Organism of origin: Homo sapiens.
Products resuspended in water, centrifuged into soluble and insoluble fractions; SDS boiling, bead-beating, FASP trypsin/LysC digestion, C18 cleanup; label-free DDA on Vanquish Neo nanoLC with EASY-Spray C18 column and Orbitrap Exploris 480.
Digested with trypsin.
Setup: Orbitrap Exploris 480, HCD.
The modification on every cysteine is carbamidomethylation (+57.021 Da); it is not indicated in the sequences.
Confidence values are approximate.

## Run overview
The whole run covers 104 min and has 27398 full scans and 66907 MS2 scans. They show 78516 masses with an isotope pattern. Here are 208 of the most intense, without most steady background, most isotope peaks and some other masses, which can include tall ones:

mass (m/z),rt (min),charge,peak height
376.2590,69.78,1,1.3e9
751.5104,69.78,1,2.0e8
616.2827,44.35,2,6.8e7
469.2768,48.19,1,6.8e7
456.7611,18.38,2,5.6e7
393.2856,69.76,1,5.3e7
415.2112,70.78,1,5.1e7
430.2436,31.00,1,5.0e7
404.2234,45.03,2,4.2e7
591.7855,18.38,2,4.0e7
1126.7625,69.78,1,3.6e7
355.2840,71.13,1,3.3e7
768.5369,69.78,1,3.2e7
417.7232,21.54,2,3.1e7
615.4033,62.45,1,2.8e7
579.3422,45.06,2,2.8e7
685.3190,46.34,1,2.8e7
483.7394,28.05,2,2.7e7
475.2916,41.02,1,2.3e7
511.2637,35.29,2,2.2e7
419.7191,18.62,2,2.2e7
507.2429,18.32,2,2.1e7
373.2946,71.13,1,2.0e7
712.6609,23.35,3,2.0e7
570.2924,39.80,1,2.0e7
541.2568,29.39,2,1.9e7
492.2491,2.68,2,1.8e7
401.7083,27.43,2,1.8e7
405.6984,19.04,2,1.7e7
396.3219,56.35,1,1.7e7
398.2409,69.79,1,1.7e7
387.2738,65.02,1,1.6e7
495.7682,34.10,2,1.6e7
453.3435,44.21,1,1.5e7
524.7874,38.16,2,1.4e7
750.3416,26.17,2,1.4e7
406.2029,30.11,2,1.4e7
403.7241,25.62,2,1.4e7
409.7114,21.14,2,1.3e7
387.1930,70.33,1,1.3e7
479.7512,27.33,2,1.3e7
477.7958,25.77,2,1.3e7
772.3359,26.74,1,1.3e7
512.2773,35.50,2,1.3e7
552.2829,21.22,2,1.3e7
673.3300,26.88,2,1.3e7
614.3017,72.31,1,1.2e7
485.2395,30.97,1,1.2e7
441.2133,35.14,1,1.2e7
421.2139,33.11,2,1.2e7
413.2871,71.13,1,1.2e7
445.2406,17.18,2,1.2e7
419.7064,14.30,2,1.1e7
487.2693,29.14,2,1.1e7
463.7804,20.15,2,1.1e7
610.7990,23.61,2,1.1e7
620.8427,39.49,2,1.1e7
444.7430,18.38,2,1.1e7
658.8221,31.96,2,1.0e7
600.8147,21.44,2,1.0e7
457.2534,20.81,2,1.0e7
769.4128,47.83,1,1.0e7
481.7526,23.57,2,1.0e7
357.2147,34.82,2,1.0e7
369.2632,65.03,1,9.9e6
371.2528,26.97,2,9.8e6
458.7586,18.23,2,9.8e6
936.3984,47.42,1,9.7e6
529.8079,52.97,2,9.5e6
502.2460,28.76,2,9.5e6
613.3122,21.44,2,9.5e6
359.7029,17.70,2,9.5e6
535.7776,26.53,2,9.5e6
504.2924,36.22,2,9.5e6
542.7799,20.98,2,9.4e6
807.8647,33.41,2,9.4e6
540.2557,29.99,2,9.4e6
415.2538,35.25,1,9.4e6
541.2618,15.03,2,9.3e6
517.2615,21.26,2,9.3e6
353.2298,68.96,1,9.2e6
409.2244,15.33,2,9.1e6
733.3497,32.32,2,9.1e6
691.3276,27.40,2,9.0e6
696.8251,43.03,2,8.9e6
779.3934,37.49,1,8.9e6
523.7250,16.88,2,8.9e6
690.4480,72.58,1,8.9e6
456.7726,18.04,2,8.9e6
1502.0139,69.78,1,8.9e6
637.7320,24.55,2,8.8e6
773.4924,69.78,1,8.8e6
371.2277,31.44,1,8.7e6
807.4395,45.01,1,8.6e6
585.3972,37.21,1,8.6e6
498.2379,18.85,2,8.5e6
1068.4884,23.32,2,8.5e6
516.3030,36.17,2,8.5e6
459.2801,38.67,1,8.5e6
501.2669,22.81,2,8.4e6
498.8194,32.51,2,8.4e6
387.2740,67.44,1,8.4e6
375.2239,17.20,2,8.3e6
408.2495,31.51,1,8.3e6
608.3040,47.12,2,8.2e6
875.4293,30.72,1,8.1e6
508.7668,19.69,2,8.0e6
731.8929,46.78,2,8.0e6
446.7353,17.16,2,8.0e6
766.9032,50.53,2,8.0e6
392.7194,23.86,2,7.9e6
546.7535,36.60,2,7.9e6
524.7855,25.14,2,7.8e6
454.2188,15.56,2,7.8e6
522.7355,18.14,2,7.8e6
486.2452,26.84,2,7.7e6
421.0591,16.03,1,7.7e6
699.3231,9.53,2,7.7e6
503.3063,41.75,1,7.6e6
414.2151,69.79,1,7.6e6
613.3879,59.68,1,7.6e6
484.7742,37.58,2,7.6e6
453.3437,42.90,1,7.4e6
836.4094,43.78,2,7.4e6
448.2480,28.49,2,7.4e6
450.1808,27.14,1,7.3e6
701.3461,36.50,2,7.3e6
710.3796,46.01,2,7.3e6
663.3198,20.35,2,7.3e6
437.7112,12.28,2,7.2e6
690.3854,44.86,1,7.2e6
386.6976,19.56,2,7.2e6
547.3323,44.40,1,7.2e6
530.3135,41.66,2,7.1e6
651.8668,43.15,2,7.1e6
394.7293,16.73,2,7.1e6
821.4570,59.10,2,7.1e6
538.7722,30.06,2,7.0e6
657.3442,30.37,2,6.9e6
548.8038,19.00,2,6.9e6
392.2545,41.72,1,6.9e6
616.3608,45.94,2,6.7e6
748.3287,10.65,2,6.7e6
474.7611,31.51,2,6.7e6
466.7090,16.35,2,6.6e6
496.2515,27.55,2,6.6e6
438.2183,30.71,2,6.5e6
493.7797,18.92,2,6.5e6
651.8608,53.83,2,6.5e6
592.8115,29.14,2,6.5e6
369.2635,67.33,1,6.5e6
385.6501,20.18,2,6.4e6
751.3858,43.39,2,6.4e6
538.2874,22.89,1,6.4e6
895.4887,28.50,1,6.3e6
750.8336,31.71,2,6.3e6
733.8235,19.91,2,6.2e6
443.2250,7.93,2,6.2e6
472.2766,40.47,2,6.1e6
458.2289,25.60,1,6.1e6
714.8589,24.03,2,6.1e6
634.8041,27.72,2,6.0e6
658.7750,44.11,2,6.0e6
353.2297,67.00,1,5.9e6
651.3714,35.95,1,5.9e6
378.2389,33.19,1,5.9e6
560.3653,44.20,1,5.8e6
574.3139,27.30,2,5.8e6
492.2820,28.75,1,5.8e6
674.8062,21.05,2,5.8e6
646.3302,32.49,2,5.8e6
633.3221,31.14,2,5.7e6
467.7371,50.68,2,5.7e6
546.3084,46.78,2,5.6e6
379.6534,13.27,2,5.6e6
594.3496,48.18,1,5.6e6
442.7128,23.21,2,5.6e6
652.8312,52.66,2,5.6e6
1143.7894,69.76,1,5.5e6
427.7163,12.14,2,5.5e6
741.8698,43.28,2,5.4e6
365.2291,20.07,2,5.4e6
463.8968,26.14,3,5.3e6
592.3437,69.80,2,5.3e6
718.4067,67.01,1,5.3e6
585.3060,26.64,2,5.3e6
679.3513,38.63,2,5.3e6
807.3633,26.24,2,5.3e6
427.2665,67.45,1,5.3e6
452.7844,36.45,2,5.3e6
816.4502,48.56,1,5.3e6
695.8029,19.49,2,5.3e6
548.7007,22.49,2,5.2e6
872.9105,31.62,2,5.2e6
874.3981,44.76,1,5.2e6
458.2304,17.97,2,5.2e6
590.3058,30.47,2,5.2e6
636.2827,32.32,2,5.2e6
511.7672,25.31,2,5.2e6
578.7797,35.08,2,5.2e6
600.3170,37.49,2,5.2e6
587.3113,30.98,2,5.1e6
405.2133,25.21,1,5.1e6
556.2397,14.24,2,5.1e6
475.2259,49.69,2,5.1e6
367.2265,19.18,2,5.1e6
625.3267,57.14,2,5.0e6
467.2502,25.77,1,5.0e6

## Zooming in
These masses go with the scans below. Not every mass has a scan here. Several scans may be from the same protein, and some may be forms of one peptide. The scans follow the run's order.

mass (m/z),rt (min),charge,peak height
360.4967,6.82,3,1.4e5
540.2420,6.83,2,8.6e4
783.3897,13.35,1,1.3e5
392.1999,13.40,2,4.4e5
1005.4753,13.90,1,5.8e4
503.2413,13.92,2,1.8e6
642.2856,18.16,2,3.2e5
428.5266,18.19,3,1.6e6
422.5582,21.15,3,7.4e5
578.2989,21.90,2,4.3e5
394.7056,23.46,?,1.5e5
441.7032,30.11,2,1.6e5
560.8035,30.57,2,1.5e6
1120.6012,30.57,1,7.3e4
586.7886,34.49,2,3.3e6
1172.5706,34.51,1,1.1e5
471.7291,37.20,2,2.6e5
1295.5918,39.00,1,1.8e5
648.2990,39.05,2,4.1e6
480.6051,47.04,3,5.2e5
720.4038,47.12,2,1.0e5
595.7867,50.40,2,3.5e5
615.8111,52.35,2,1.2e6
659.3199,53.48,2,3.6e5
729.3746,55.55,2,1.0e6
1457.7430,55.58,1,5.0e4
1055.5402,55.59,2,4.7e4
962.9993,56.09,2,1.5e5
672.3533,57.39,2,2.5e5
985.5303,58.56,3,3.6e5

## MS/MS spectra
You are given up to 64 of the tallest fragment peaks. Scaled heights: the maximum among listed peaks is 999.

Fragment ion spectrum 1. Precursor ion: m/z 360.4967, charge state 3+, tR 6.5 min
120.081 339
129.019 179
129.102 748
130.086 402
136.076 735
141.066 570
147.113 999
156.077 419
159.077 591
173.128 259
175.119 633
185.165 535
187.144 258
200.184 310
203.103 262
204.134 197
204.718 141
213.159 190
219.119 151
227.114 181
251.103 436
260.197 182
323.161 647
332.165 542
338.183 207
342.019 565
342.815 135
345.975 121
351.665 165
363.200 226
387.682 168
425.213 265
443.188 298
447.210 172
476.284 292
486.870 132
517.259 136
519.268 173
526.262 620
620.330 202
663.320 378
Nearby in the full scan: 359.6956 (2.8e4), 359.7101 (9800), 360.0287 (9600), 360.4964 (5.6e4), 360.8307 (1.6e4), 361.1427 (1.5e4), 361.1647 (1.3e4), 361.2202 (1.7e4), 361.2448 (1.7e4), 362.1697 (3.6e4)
Peak assignments: 136.08: Y immonium | 323.16: y5-H2O^2 | 175.12: y1 | 526.26: y4 | 159.08: a2 | 332.17: y5^2 | 663.32: y5 | 425.21: y3 | 338.18: y2 | 447.21: y7^2 | 387.68: y6-H2O^2
Best candidate: GETEHTSYR (confidence 0.99)

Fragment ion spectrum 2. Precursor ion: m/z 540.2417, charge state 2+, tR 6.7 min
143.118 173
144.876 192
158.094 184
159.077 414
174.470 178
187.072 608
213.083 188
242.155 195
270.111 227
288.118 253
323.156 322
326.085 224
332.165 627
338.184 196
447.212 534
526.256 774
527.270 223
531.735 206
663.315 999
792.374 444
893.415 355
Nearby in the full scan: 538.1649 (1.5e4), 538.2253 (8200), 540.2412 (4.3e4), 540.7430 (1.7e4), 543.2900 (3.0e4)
The same neutral mass as scan 1, at another charge and at about the same time. The peaks in common include scan 1's y2, y5, y5^2 and y7^2.
Peak assignments: 663.32: y5 | 332.17: y5^2 | 187.07: b2 | 447.21: y7^2 | 792.37: y6 | 159.08: a2 | 893.42: y7 | 323.16: y5-H2O^2 | 288.12: b3 | 270.11: b3-H2O | 531.74: parent-NH3^2 | 338.18: y2 | 158.09: y1-NH3
Best candidate: GETEHTSYR (confidence 0.99)

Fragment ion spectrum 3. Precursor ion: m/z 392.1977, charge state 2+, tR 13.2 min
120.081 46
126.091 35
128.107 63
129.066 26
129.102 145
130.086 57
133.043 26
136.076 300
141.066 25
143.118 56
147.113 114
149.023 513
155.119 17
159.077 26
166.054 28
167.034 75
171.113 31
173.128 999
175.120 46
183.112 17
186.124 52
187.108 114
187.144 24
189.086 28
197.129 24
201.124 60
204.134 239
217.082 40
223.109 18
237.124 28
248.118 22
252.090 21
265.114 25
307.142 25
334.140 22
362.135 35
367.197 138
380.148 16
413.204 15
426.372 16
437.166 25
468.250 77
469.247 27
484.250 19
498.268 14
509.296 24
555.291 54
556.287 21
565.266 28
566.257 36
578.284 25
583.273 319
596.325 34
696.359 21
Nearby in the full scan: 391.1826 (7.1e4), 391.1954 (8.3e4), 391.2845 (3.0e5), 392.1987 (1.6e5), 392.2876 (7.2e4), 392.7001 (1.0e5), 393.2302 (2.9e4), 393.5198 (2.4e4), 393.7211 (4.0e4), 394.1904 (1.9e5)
Peak assignments: 173.13: a2 | 583.27: y5 | 136.08: Y immonium | 204.13: y2 | 129.10: y1-H2O | 367.20: y3 | 147.11: y1 | 187.11: y2-NH3 | 468.25: y4 | 201.12: b2 | 130.09: y1-NH3 | 186.12: y2-H2O | 217.08: int(DT) | 362.14: int(DTY-H2O) | 189.09: int(DT-CO) | 565.27: y5-H2O | 437.17: int(DTYG) | 696.36: y6 | 183.11: b2-H2O | 380.15: int(DTY)
Best candidate: SIDTYGK (confidence 0.99)

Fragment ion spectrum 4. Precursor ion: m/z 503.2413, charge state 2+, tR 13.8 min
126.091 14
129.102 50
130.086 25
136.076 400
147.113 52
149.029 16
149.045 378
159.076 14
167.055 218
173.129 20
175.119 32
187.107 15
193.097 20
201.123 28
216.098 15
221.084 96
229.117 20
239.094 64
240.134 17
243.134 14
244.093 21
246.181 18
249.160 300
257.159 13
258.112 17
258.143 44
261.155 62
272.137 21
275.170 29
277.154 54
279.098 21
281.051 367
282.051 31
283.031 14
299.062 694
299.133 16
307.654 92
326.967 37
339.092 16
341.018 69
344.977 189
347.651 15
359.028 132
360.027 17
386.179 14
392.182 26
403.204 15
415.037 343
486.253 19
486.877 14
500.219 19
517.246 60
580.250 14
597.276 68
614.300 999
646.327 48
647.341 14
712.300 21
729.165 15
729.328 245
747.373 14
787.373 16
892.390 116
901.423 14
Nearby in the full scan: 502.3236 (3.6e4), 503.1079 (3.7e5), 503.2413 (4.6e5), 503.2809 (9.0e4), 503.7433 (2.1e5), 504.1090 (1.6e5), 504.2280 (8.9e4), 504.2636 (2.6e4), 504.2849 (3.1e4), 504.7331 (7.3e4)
Peak assignments: 614.30: y5 | 136.08: Y immonium | 249.16: a2 | 729.33: y6 | 892.39: y7 | 307.65: y5^2 | 597.28: y5-NH3 | 517.25: y4 | 277.15: b2 | 175.12: y1 | 392.18: b3 | 279.10: int(YD) | 712.30: y6-NH3 | 272.14: y2-NH3 | 500.22: y4-NH3 | 403.20: y3 | 386.18: y3-NH3
Best candidate: IYDPNNNR (confidence 0.99)

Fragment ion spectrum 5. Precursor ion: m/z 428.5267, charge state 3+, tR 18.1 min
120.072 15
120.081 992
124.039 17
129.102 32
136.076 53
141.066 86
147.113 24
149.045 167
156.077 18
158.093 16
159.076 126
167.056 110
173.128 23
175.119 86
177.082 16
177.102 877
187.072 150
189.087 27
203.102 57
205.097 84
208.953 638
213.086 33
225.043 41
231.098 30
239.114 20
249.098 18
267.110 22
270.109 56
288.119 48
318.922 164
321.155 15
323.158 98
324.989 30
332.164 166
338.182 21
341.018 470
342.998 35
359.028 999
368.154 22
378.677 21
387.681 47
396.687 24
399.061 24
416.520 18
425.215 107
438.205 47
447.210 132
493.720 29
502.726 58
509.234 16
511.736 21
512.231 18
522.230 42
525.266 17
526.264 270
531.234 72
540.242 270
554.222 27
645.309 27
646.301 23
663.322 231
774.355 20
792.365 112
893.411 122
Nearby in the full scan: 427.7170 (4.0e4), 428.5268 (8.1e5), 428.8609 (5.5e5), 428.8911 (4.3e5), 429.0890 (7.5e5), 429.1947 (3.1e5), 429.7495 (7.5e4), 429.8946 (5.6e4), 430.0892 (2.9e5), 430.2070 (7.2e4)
Relative to scan 2, the neutral mass is about 204.09 Da heavier. Recurring here: that scan's y2, y5, y5^2, y6, y7 and y7^2.
Peak assignments: 120.08: F immonium | 177.10: a2 | 540.24: y9^2 | 526.26: y4 | 663.32: y5 | 332.16: y5^2 | 187.07: int(GE) | 447.21: y7^2 | 159.08: int(GE-CO) | 893.41: y7 | 792.37: y6 | 425.22: y3 | 323.16: y5-H2O^2 | 175.12: y1 | 205.10: b2 | 531.23: y9-H2O^2 | 502.73: y8-H2O^2 | 203.10: int(ET-CO) | 270.11: int(GET-H2O) | 136.08: Y immonium | 288.12: int(GET) | 387.68: y6-H2O^2 | 438.21: y7-H2O^2 | 213.09: int(ET-H2O) | 231.10: int(ET) | 189.09: int(TS) | 645.31: y5-H2O | 396.69: y6^2 | 646.30: y5-NH3 | 368.15: int(TEH) | 267.11: int(EH) | 511.74: y8^2 | 338.18: y2 | 239.11: int(HT) | 774.36: y6-H2O | 249.10: int(EH-H2O) | 509.23: y4-NH3 | 158.09: y1-NH3 | 321.16: y2-NH3
Best candidate: GFGETEHTSYR (confidence 0.99)

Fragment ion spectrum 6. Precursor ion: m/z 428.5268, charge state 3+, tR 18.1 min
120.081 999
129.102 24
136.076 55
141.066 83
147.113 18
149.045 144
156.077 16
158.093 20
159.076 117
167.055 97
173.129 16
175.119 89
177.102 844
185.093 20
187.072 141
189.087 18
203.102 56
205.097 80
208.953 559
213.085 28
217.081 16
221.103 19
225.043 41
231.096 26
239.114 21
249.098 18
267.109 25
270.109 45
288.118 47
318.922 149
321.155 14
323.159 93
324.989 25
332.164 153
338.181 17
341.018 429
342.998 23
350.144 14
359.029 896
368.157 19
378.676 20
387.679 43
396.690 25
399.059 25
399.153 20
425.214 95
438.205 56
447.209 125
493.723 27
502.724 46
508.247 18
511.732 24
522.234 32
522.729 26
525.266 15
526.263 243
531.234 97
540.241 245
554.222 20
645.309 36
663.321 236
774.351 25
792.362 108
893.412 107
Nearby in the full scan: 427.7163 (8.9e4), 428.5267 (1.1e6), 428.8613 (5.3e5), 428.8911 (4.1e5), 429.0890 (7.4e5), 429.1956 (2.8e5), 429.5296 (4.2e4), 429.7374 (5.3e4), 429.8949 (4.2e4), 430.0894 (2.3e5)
The same precursor as scan 5 and at about the same time. Recurring here: scan 5's y5, y5^2, y6, y6^2, y7, y7^2, y8^2 and y9^2.
Peak assignments: 120.08: F immonium | 177.10: a2 | 540.24: y9^2 | 526.26: y4 | 663.32: y5 | 332.16: y5^2 | 187.07: int(GE) | 447.21: y7^2 | 159.08: int(GE-CO) | 792.36: y6 | 893.41: y7 | 531.23: y9-H2O^2 | 425.21: y3 | 323.16: y5-H2O^2 | 175.12: y1 | 205.10: b2 | 203.10: int(ET-CO) | 438.21: y7-H2O^2 | 136.08: Y immonium | 288.12: int(GET) | 502.72: y8-H2O^2 | 270.11: int(GET-H2O) | 387.68: y6-H2O^2 | 645.31: y5-H2O | 213.09: int(ET-H2O) | 231.10: int(ET) | 396.69: y6^2 | 267.11: int(EH) | 774.35: y6-H2O | 511.73: y8^2 | 239.11: int(HT) | 158.09: y1-NH3 | 221.10: int(HT-H2O) | 368.16: int(TEH) | 508.25: y4-H2O | 189.09: int(TS) | 249.10: int(EH-H2O) | 338.18: y2 | 350.14: int(TEH-H2O) | 321.16: y2-NH3
Best candidate: GFGETEHTSYR (confidence 0.99)

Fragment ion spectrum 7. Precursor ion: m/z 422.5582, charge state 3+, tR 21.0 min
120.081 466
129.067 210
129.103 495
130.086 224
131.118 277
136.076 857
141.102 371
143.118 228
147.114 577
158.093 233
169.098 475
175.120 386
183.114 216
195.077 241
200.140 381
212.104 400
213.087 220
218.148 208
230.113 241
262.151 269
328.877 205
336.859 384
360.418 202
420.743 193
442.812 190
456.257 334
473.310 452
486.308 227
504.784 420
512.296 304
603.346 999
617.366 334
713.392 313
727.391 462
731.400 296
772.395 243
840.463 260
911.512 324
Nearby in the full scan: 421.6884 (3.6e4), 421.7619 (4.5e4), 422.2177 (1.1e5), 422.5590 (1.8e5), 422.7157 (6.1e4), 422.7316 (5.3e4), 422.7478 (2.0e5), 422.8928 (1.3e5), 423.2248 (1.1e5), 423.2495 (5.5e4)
Peak assignments: 727.39: y6 | 504.78: y9^2 | 175.12: y1 | 336.86: y9^3 | 456.26: y8^2 | 911.51: y8 | 512.30: y4 | 262.15: y2 | 840.46: y7 | 230.11: a2 | 158.09: y1-NH3 | 420.74: y7^2
Best candidate: QEPALNTHLSR (confidence 0.99)

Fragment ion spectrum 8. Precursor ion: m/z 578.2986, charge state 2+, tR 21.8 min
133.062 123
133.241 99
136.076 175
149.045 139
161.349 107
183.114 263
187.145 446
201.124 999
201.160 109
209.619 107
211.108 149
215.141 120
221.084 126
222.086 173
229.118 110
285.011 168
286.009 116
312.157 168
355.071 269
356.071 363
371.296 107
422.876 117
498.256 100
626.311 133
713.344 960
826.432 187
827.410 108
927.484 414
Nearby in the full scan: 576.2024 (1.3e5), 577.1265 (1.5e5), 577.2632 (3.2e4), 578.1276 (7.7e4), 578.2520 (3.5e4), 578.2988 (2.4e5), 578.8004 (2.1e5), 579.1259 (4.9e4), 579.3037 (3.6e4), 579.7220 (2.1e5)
Peak assignments: 201.12: a2 | 713.34: y6 | 187.15: int(TI-CO) | 927.48: y8 | 826.43: y7 | 136.08: Y immonium | 312.16: b3-H2O | 211.11: b2-H2O | 626.31: y5 | 215.14: int(TI) | 229.12: b2 | 498.26: y4
Best candidate: EVTISQSTYK (confidence 0.99)

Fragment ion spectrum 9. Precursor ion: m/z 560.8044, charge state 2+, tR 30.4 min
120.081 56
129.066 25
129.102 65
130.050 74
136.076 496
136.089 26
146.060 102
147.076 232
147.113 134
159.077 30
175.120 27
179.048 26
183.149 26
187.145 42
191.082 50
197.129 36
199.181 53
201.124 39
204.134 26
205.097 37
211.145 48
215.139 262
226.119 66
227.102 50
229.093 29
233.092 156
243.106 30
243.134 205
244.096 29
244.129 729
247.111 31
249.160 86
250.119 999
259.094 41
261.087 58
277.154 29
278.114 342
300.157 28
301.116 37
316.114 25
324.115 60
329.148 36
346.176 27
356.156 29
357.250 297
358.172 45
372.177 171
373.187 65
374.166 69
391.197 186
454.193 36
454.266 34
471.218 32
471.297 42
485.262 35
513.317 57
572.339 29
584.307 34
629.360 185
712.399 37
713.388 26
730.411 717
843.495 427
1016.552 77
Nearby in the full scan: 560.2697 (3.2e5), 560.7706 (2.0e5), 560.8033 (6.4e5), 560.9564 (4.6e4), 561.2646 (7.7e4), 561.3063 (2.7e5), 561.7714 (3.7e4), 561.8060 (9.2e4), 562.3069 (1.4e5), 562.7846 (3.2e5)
Peak assignments: 250.12: a2 | 730.41: y7 | 136.08: Y immonium | 843.50: y8 | 278.11: b2 | 357.25: y3 | 215.14: int(IT) | 391.20: b3 | 629.36: y6 | 147.11: y1 | 249.16: int(YI-CO) | 374.17: b3-NH3 | 373.19: b3-H2O | 129.10: y1-H2O | 261.09: b2-NH3 | 211.15: int(PL) | 471.30: y4 | 187.15: int(IT-CO) | 712.40: y7-H2O | 197.13: int(IT-H2O) | 454.27: y4-NH3 | 159.08: int(TG) | 277.15: int(YI) | 572.34: y5 | 183.15: int(PL-CO) | 713.39: y7-NH3
Best candidate: NYITGTNPLK (confidence 0.99)

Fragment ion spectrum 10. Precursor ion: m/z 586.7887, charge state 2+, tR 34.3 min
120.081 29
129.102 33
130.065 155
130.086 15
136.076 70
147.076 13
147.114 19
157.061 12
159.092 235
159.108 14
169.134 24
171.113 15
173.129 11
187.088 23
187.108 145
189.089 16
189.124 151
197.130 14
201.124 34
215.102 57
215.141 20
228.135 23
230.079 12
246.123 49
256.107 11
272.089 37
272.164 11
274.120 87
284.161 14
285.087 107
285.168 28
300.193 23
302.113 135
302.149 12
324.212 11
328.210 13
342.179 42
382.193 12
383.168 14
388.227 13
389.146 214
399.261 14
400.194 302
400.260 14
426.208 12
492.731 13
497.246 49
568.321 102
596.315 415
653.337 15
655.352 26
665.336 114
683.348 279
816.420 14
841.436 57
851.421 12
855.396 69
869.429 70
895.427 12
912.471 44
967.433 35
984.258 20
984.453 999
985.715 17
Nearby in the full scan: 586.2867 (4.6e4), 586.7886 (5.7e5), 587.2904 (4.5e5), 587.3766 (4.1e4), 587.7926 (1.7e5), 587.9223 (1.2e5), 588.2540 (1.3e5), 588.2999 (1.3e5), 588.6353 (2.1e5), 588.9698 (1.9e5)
Peak assignments: 984.45: b8 | 596.32: b5 | 400.19: b3 | 683.35: b6 | 159.09: W immonium | 389.15: int(SWD) | 189.12: y2 | 187.11: int(VS) | 302.11: int(WD) | 665.34: b6-H2O | 568.32: a5 | 274.12: int(SW) | 869.43: b7 | 215.10: int(DV) | 841.44: a7 | 497.25: b4 | 246.12: int(SW-CO) | 342.18: b6^2 | 967.43: b8-NH3 | 285.17: b2 | 655.35: a6 | 169.13: int(PV-CO) | 171.11: y2-H2O | 284.16: int(PVS) | 197.13: int(PV) | 383.17: b3-NH3 | 492.73: b8^2 | 426.21: b7-H2O^2 | 851.42: b7-H2O | 256.11: int(SW-H2O)
Best candidate: RQDPVSWDVA (confidence 0.99)

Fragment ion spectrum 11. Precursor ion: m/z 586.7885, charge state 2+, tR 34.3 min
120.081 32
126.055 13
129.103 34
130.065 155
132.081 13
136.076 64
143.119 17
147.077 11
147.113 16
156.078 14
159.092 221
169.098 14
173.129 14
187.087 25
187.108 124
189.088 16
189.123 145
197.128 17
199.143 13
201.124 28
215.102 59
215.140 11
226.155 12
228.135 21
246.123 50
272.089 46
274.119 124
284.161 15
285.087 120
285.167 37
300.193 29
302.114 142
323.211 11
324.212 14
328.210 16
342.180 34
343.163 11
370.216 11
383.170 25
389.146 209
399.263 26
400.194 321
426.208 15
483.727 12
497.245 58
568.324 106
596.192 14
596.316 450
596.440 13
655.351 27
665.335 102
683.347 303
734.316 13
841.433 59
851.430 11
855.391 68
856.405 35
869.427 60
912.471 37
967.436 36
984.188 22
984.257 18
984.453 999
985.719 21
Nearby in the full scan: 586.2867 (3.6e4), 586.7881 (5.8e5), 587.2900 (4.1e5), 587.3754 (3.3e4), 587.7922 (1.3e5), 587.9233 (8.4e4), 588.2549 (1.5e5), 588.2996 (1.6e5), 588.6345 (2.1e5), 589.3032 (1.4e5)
The same precursor as scan 10 and at about the same time. Recurring here: scan 10's b3, b4, b5, b6, b6^2, b7, b8 and y2.
Peak assignments: 984.45: b8 | 596.32: b5 | 400.19: b3 | 683.35: b6 | 159.09: W immonium | 389.15: int(SWD) | 189.12: y2 | 302.11: int(WD) | 274.12: int(SW) | 187.11: int(VS) | 568.32: a5 | 665.34: b6-H2O | 869.43: b7 | 841.43: a7 | 215.10: int(DV) | 497.25: b4 | 246.12: int(SW-CO) | 285.17: b2 | 967.44: b8-NH3 | 342.18: b6^2 | 655.35: a6 | 383.17: b3-NH3 | 197.13: int(PV) | 284.16: int(PVS) | 426.21: b7-H2O^2 | 169.10: int(VS-H2O) | 483.73: b8-H2O^2
Best candidate: RQDPVSWDVA (confidence 0.99)

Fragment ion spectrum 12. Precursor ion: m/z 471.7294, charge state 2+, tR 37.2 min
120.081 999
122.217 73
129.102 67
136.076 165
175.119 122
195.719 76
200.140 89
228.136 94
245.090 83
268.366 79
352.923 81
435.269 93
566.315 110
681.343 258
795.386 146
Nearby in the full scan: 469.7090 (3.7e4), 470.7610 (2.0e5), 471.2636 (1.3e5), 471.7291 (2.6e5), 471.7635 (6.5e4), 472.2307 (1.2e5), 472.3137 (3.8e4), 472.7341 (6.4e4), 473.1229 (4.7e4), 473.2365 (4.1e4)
Peak assignments: 120.08: F immonium | 681.34: y5 | 795.39: y6 | 175.12: y1 | 566.32: y4 | 435.27: y3 | 245.09: b2-NH3
Best candidate: FNDMFIR (confidence 0.99)

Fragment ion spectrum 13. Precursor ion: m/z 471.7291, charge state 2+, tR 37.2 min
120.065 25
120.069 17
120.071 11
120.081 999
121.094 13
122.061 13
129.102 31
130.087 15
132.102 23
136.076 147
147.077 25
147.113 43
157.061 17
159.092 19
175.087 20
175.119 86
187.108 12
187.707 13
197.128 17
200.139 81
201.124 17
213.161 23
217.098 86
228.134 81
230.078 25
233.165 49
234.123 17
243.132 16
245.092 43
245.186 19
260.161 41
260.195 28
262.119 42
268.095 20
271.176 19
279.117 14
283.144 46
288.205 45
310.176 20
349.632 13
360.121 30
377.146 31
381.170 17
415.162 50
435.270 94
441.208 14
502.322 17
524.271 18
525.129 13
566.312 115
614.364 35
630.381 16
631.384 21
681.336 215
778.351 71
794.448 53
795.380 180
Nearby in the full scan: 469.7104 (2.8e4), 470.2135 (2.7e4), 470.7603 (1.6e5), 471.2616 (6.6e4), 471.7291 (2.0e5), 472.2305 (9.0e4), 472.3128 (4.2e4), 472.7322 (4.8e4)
The same precursor as scan 12 and at about the same time. Recurring here: that scan's y1, y3, y4, y5 and y6.
Peak assignments: 120.08: F immonium | 681.34: y5 | 795.38: y6 | 566.31: y4 | 435.27: y3 | 175.12: y1 | 778.35: y6-NH3 | 288.21: y2 | 245.09: b2-NH3 | 262.12: b2 | 377.15: b3 | 360.12: b3-NH3 | 230.08: int(ND) | 271.18: y2-NH3 | 234.12: a2 | 279.12: int(MF)
Best candidate: FNDMFIR (confidence 0.99)

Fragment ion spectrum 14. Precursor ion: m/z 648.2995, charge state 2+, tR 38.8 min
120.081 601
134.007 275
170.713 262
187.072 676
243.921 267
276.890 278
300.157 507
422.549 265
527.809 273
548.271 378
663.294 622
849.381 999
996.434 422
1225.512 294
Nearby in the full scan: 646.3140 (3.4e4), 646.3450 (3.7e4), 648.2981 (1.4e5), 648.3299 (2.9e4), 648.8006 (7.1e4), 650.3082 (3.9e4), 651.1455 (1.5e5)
Peak assignments: 849.38: y7 | 187.07: b2 | 663.29: y6 | 120.08: F immonium | 300.16: b3 | 996.43: y8 | 548.27: y5
Best candidate: GELFWDNGETK (confidence 0.85)

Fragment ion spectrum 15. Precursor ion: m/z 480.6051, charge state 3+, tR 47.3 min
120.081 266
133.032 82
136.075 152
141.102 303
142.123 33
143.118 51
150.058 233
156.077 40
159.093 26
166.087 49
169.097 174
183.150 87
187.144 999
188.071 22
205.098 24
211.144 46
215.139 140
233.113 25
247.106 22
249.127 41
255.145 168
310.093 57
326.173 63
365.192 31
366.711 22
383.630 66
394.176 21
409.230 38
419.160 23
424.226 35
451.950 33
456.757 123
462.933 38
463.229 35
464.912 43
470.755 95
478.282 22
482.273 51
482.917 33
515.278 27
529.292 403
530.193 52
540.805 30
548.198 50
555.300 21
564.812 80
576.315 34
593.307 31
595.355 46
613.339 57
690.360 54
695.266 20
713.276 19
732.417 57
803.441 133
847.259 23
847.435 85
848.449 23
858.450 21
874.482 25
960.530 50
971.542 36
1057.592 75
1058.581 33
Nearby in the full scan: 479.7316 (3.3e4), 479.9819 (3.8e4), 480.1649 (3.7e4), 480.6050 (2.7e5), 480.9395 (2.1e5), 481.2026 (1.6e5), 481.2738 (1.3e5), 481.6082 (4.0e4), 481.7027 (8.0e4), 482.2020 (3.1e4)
Peak assignments: 187.14: a2 | 529.29: y9^2 | 141.10: int(PA-CO) | 169.10: int(PA) | 255.15: y2 | 215.14: b2 | 183.15: int(LP-CO) | 847.44: y7 | 564.81: y10^2 | 1057.59: y9 | 326.17: int(PLD) | 732.42: y6 | 613.34: y11^2 | 690.36: int(PLDHIN) | 482.27: y4 | 960.53: y8 | 211.14: int(LP) | 595.36: y5 | 409.23: y11^3 | 424.23: y7^2 | 463.23: int(PLDH) | 576.32: int(PLDHI) | 365.19: int(HIN) | 366.71: y6^2
Best candidate: TLPAPLDHINLHV (confidence 0.99)

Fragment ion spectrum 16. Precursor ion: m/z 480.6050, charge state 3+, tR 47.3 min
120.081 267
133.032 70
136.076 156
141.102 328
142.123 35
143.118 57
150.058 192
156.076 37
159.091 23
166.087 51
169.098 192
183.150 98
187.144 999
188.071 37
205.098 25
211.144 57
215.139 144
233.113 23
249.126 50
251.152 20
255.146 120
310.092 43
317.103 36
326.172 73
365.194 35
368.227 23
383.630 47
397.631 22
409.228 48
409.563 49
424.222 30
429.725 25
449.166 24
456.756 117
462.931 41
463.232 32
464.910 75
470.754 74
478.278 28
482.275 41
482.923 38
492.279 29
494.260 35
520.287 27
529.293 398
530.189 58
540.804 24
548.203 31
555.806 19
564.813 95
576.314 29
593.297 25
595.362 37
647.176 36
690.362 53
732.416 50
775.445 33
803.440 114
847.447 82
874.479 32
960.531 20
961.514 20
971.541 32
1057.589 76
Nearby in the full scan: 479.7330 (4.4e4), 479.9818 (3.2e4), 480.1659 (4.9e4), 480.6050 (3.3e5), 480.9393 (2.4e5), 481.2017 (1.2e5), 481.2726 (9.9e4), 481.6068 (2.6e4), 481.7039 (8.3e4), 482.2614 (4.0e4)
Same precursor as scan 15 and at about the same time. The peaks in common include scan 15's y6, y7, y7^2, y8, y9, y9^2, y10^2 and y11^3.
Peak assignments: 187.14: a2 | 529.29: y9^2 | 141.10: int(PA-CO) | 169.10: int(PA) | 215.14: b2 | 255.15: y2 | 183.15: int(LP-CO) | 564.81: y10^2 | 847.45: y7 | 1057.59: y9 | 326.17: int(PLD) | 211.14: int(LP) | 690.36: int(PLDHIN) | 732.42: y6 | 409.56: y11^3 M+1 | 409.23: y11^3 | 482.28: y4 | 595.36: y5 | 494.26: int(PAPLD) | 365.19: int(HIN) | 463.23: int(PLDH) | 424.22: y7^2 | 576.31: int(PLDHI) | 478.28: int(HINL) | 520.29: y9-H2O^2 | 368.23: y3 | 251.15: int(HI) | 960.53: y8 | 555.81: y10-H2O^2
Best candidate: TLPAPLDHINLHV (confidence 0.99)

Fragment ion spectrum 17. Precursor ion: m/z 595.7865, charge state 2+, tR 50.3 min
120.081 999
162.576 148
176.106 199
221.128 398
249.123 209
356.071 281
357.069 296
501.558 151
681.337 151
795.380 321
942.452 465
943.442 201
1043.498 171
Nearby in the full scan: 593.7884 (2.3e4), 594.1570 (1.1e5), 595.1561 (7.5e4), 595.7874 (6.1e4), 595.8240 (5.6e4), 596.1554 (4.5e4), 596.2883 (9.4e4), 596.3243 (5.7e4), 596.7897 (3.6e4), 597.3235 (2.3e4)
Peak assignments: 120.08: F immonium | 942.45: y7 | 221.13: a2 | 795.38: y6 | 249.12: b2 | 1043.50: y8 | 681.34: y5
Best candidate: FTFNDMFIR (confidence 0.99)

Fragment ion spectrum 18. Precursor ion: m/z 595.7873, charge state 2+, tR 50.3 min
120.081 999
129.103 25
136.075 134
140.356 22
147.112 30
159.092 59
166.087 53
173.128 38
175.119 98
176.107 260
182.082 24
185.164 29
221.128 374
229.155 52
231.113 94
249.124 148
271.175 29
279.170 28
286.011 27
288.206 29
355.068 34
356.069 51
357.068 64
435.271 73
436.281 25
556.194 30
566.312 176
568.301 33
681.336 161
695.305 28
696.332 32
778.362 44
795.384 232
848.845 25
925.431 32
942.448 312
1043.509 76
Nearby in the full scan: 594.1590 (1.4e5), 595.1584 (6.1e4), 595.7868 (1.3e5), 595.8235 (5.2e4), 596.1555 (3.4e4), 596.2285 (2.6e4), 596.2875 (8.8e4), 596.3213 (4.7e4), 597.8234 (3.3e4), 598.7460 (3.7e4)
Same precursor as scan 17 and at about the same time. Shared peaks include scan 17's b2, y5, y6, y7 and y8.
Peak assignments: 120.08: F immonium | 221.13: a2 | 942.45: y7 | 795.38: y6 | 566.31: y4 | 681.34: y5 | 249.12: b2 | 175.12: y1 | 231.11: b2-H2O | 1043.51: y8 | 435.27: y3 | 778.36: y6-NH3 | 925.43: y7-NH3 | 288.21: y2 | 271.18: y2-NH3
Best candidate: FTFNDMFIR (confidence 0.99)

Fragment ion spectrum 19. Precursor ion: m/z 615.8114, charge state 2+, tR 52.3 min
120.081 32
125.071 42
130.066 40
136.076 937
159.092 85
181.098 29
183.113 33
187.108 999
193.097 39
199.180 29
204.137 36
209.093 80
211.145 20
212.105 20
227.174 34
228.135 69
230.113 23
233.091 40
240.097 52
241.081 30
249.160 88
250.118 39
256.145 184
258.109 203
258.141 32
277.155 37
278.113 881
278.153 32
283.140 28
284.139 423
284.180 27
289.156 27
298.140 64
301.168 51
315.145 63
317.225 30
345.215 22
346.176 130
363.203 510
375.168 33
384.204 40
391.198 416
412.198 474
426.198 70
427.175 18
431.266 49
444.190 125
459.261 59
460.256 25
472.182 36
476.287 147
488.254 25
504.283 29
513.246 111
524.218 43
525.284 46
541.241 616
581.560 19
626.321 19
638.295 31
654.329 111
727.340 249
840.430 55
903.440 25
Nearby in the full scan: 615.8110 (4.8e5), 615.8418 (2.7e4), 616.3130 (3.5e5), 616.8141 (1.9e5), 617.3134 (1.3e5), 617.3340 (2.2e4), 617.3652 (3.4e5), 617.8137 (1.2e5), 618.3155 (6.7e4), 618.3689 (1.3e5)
Peak assignments: 187.11: y2 | 136.08: Y immonium | 278.11: b3 | 541.24: int(PWQE) | 363.20: a4 | 412.20: int(PWQ) | 284.14: int(PW) | 391.20: b4 | 727.34: y6 | 258.11: int(QE) | 256.15: int(PW-CO) | 476.29: a5 | 444.19: int(WQE) | 249.16: int(YI-CO) | 159.09: W immonium | 426.20: y4-H2O | 298.14: y3-H2O | 315.15: int(WQ) | 840.43: y7 | 240.10: int(QE-H2O) | 525.28: int(LPWQ) | 250.12: a3 | 277.16: int(YI) | 227.17: int(IL) | 638.30: int(PWQEP) | 504.28: b5 | 199.18: int(IL-CO) | 230.11: int(QE-CO) | 211.15: int(LP)
Best candidate: GGYILPWQEPA (confidence 0.40)

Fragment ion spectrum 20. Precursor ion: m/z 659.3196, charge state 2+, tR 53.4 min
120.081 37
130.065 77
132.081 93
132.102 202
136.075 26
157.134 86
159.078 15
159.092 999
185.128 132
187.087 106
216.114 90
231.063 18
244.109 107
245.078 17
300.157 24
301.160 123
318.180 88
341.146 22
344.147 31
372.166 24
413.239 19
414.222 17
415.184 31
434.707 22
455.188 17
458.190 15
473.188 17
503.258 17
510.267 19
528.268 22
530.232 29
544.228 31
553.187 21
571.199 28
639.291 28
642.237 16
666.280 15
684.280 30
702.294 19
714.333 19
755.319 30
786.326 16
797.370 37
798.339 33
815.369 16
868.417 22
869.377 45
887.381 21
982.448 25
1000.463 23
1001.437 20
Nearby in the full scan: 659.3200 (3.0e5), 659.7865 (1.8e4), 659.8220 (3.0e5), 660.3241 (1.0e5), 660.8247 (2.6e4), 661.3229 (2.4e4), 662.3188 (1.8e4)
Peak assignments: 159.09: W immonium | 132.10: y1 | 185.13: b2 | 244.11: int(GW) | 216.11: int(GW-CO) | 318.18: y2 | 157.13: a2 | 797.37: b8-H2O | 415.18: int(ALDD) | 344.15: int(LDD) | 639.29: b6-H2O | 982.45: b11-H2O | 300.16: int(ALD) | 372.17: int(AGGW) | 1000.46: b11 | 528.27: b5 | 868.42: b9-H2O | 887.38: y9-H2O | 413.24: b4 | 714.33: b7 | 231.06: int(DD) | 503.26: y5 | 245.08: int(DE) | 473.19: int(LDDE) | 815.37: b8 | 159.08: int(GT)
Best candidate: IALDDEGTAGGWL (confidence 0.99)

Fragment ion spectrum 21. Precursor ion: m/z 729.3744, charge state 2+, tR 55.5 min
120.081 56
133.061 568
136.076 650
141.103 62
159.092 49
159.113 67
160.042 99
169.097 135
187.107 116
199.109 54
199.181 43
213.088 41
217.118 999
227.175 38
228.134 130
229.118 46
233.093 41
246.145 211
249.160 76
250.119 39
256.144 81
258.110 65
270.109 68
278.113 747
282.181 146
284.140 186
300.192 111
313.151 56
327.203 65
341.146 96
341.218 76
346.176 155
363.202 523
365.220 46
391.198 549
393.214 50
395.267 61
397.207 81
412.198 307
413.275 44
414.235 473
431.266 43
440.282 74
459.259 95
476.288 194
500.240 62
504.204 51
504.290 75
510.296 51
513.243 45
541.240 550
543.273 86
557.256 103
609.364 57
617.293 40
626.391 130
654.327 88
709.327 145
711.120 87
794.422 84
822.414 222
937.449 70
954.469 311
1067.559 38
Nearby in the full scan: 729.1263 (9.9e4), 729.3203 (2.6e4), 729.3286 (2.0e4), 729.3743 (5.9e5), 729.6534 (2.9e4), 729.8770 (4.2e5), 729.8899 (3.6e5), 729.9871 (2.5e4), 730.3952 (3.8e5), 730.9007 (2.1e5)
Peak assignments: 278.11: b3 | 136.08: Y immonium | 133.06: y1 | 541.24: int(PWQE) | 391.20: b4 | 363.20: a4 | 414.24: y4 | 954.47: y8 | 412.20: int(PWQ) | 246.15: y2 | 282.18: int(PAL) | 709.33: int(PWQEPA) | 228.13: y2-H2O | 543.27: y5 | 397.21: y4-NH3 | 937.45: y8-NH3 | 159.09: W immonium | 229.12: y2-NH3 | 250.12: a3 | 1067.56: y9
Best candidate: GGYILPWQEPALN (confidence 0.99)

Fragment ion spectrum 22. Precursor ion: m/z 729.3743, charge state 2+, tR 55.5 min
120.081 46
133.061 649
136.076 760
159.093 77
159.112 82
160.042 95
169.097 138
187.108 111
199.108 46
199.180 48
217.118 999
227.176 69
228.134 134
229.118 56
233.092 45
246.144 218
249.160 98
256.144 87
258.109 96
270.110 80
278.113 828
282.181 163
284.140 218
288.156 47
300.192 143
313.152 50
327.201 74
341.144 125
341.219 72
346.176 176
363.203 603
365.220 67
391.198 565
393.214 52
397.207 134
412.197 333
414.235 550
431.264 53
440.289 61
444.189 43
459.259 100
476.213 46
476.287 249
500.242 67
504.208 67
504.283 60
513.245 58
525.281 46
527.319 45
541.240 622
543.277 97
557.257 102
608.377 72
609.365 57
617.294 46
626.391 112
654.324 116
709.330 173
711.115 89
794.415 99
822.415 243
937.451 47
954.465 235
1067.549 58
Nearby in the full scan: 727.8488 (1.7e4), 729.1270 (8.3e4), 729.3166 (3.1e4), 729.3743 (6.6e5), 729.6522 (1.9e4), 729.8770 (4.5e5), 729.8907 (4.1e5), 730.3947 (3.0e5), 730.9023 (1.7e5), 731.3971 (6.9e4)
The same precursor as scan 21 and at about the same time. The peaks in common include scan 21's b3, b4, y1, y2, y4, y5, y8 and y9.
Peak assignments: 278.11: b3 | 136.08: Y immonium | 133.06: y1 | 541.24: int(PWQE) | 363.20: a4 | 391.20: b4 | 414.24: y4 | 412.20: int(PWQ) | 476.29: a5 | 954.47: y8 | 246.14: y2 | 709.33: int(PWQEPA) | 282.18: int(PAL) | 228.13: y2-H2O | 397.21: y4-NH3 | 543.28: y5 | 159.09: W immonium | 504.28: b5 | 1067.55: y9 | 229.12: y2-NH3 | 525.28: int(LPWQ) | 444.19: int(WQE)
Best candidate: GGYILPWQEPALN (confidence 0.99)

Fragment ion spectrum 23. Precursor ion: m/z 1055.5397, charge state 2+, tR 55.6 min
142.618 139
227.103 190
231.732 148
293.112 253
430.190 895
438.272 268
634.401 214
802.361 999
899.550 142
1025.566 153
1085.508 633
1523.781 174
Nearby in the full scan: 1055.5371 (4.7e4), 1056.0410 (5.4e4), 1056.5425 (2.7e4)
Peak assignments: 802.36: y8 | 430.19: y4 | 1085.51: y11 | 438.27: int(PLNI) | 293.11: b2 | 227.10: int(PE) | 1025.57: b9
Best candidate: YEVPVPLNIPSVPSSTPEGQ (confidence 0.60)

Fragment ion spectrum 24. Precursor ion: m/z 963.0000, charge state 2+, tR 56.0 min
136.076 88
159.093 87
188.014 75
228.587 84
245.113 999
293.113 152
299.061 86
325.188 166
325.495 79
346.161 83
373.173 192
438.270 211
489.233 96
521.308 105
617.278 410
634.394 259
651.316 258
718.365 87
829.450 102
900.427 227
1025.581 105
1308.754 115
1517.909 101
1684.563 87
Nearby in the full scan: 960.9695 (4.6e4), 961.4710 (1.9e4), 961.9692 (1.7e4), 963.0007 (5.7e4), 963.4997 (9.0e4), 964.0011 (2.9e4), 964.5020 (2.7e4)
Peak assignments: 245.11: y2 | 617.28: y6 | 634.39: int(PVPLNI) | 900.43: y9 | 438.27: int(PLNI) | 373.17: int(PSST) | 325.19: int(PLN) | 293.11: b2 | 521.31: int(PVPLN) | 489.23: b4 | 136.08: Y immonium | 346.16: y3
Best candidate: YEVPVPLNIPSVPSSTPE (confidence 0.90)

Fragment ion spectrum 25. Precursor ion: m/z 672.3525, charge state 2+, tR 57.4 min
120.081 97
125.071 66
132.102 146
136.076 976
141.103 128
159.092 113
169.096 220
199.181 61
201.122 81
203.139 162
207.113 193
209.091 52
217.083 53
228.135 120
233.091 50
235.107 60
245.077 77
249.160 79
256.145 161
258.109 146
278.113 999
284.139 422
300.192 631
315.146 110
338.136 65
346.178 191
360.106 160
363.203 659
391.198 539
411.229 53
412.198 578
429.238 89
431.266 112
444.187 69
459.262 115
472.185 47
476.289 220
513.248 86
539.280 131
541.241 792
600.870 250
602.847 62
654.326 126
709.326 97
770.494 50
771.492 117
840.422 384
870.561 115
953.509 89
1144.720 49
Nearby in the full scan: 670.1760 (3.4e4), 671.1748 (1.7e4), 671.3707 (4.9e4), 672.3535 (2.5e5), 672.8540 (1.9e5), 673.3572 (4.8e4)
Against scan 22, the neutral mass is about 114.04 Da lighter. The peaks in common include scan 22's b3 and b4. Shifted by that mass: that scan's y2 to 132.10 (y1 here), y4 to 300.19 (y3 here), y5 to 429.24 (y4 here), y8 to 840.42 (y7 here), y9 to 953.51 (y8 here).
Peak assignments: 278.11: b3 | 136.08: Y immonium | 541.24: int(PWQE) | 363.20: a4 | 300.19: y3 | 412.20: int(PWQ) | 391.20: b4 | 284.14: int(PW) | 840.42: y7 | 169.10: int(PA) | 203.14: y2 | 256.15: int(PW-CO) | 258.11: int(QE) | 132.10: y1 | 539.28: y5-H2O | 141.10: int(PA-CO) | 159.09: W immonium | 315.15: int(WQ) | 709.33: int(PWQEPA) | 953.51: y8 | 429.24: y4 | 444.19: int(WQE)
Best candidate: GGYILPWQEPAL (confidence 0.99)

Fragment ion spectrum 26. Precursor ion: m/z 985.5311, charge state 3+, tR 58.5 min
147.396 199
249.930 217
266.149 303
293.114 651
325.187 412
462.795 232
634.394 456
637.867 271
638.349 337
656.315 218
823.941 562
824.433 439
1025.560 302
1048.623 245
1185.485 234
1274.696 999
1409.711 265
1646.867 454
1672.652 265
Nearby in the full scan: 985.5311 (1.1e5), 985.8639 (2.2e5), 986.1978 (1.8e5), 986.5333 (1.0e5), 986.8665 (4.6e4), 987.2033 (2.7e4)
Compared with scan 24, this peptide measures about 1029.59 Da heavier. Shared peaks include that scan's b2. Moved by the same mass: that scan's y2 to 1274.70 (y11 here), y6 to 1646.87 (y15 here).
Peak assignments: 1274.70: y11 | 293.11: b2 | 823.94: y15^2 | 634.39: int(PVPLNI) | 1646.87: y15 | 325.19: int(PLN) | 1025.56: b9 | 1048.62: y9
Best candidate: YEVPVPLNIPSVPSSTPEGQLYDVLIK (confidence 0.60)

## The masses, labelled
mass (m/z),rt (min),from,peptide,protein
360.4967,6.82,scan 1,GETEHTSYR,MGAM
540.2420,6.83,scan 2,GETEHTSYR,MGAM
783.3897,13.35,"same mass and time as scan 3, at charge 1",SIDTYGK,MGAM
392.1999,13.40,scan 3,SIDTYGK,MGAM
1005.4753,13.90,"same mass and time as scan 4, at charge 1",IYDPNNNR,MGAM
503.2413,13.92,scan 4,IYDPNNNR,MGAM
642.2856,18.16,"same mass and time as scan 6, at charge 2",GFGETEHTSYR,MGAM
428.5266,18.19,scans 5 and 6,GFGETEHTSYR,MGAM
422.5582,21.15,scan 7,QEPALNTHLSR,MGAM
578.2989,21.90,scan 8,EVTISQSTYK,MGAM
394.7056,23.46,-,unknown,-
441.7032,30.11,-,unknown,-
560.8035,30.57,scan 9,NYITGTNPLK,MGAM
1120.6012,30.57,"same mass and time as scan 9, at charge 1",NYITGTNPLK,MGAM
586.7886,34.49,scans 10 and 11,RQDPVSWDVA,MGAM
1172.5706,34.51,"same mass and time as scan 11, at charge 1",RQDPVSWDVA,MGAM
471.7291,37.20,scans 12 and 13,FNDMFIR,MGAM
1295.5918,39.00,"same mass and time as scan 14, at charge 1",GELFWDNGETK,-
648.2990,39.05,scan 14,GELFWDNGETK,-
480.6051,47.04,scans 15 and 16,TLPAPLDHINLHV,MGAM
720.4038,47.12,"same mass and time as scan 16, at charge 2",TLPAPLDHINLHV,MGAM
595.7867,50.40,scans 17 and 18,FTFNDMFIR,MGAM
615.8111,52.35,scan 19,GGYILPWQEPA (only a guess),"MGAM (or a close relative), if the peptide is right"
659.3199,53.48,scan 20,IALDDEGTAGGWL,MGAM
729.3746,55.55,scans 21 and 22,GGYILPWQEPALN,MGAM
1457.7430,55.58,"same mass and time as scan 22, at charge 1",GGYILPWQEPALN,MGAM
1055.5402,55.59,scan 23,YEVPVPLNIPSVPSSTPEGQ (uncertain),"MGAM, if the peptide is right"
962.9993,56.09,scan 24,YEVPVPLNIPSVPSSTPE,MGAM
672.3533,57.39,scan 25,GGYILPWQEPAL,MGAM
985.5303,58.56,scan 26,YEVPVPLNIPSVPSSTPEGQLYDVLIK (uncertain),"MGAM, if the peptide is right"

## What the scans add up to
- Scans 1, 2, 3, 4, 5, 6, 7, 8, 9, 10, 11, 12, 13, 15, 16, 17, 18, 20, 21, 22, 24 and 25: 15 peptides of Maltase-glucoamylase (MGAM, O43451). These scans cover residues 1699-1711, 1713-1730, 1779-1788, 1950-1975, 2009-2017, 2029-2039, 2487-2496, 2634-2646, 2653-2659 and 2682-2691 of its 2753 residues. Scans 19, 23 and 26 may belong here too.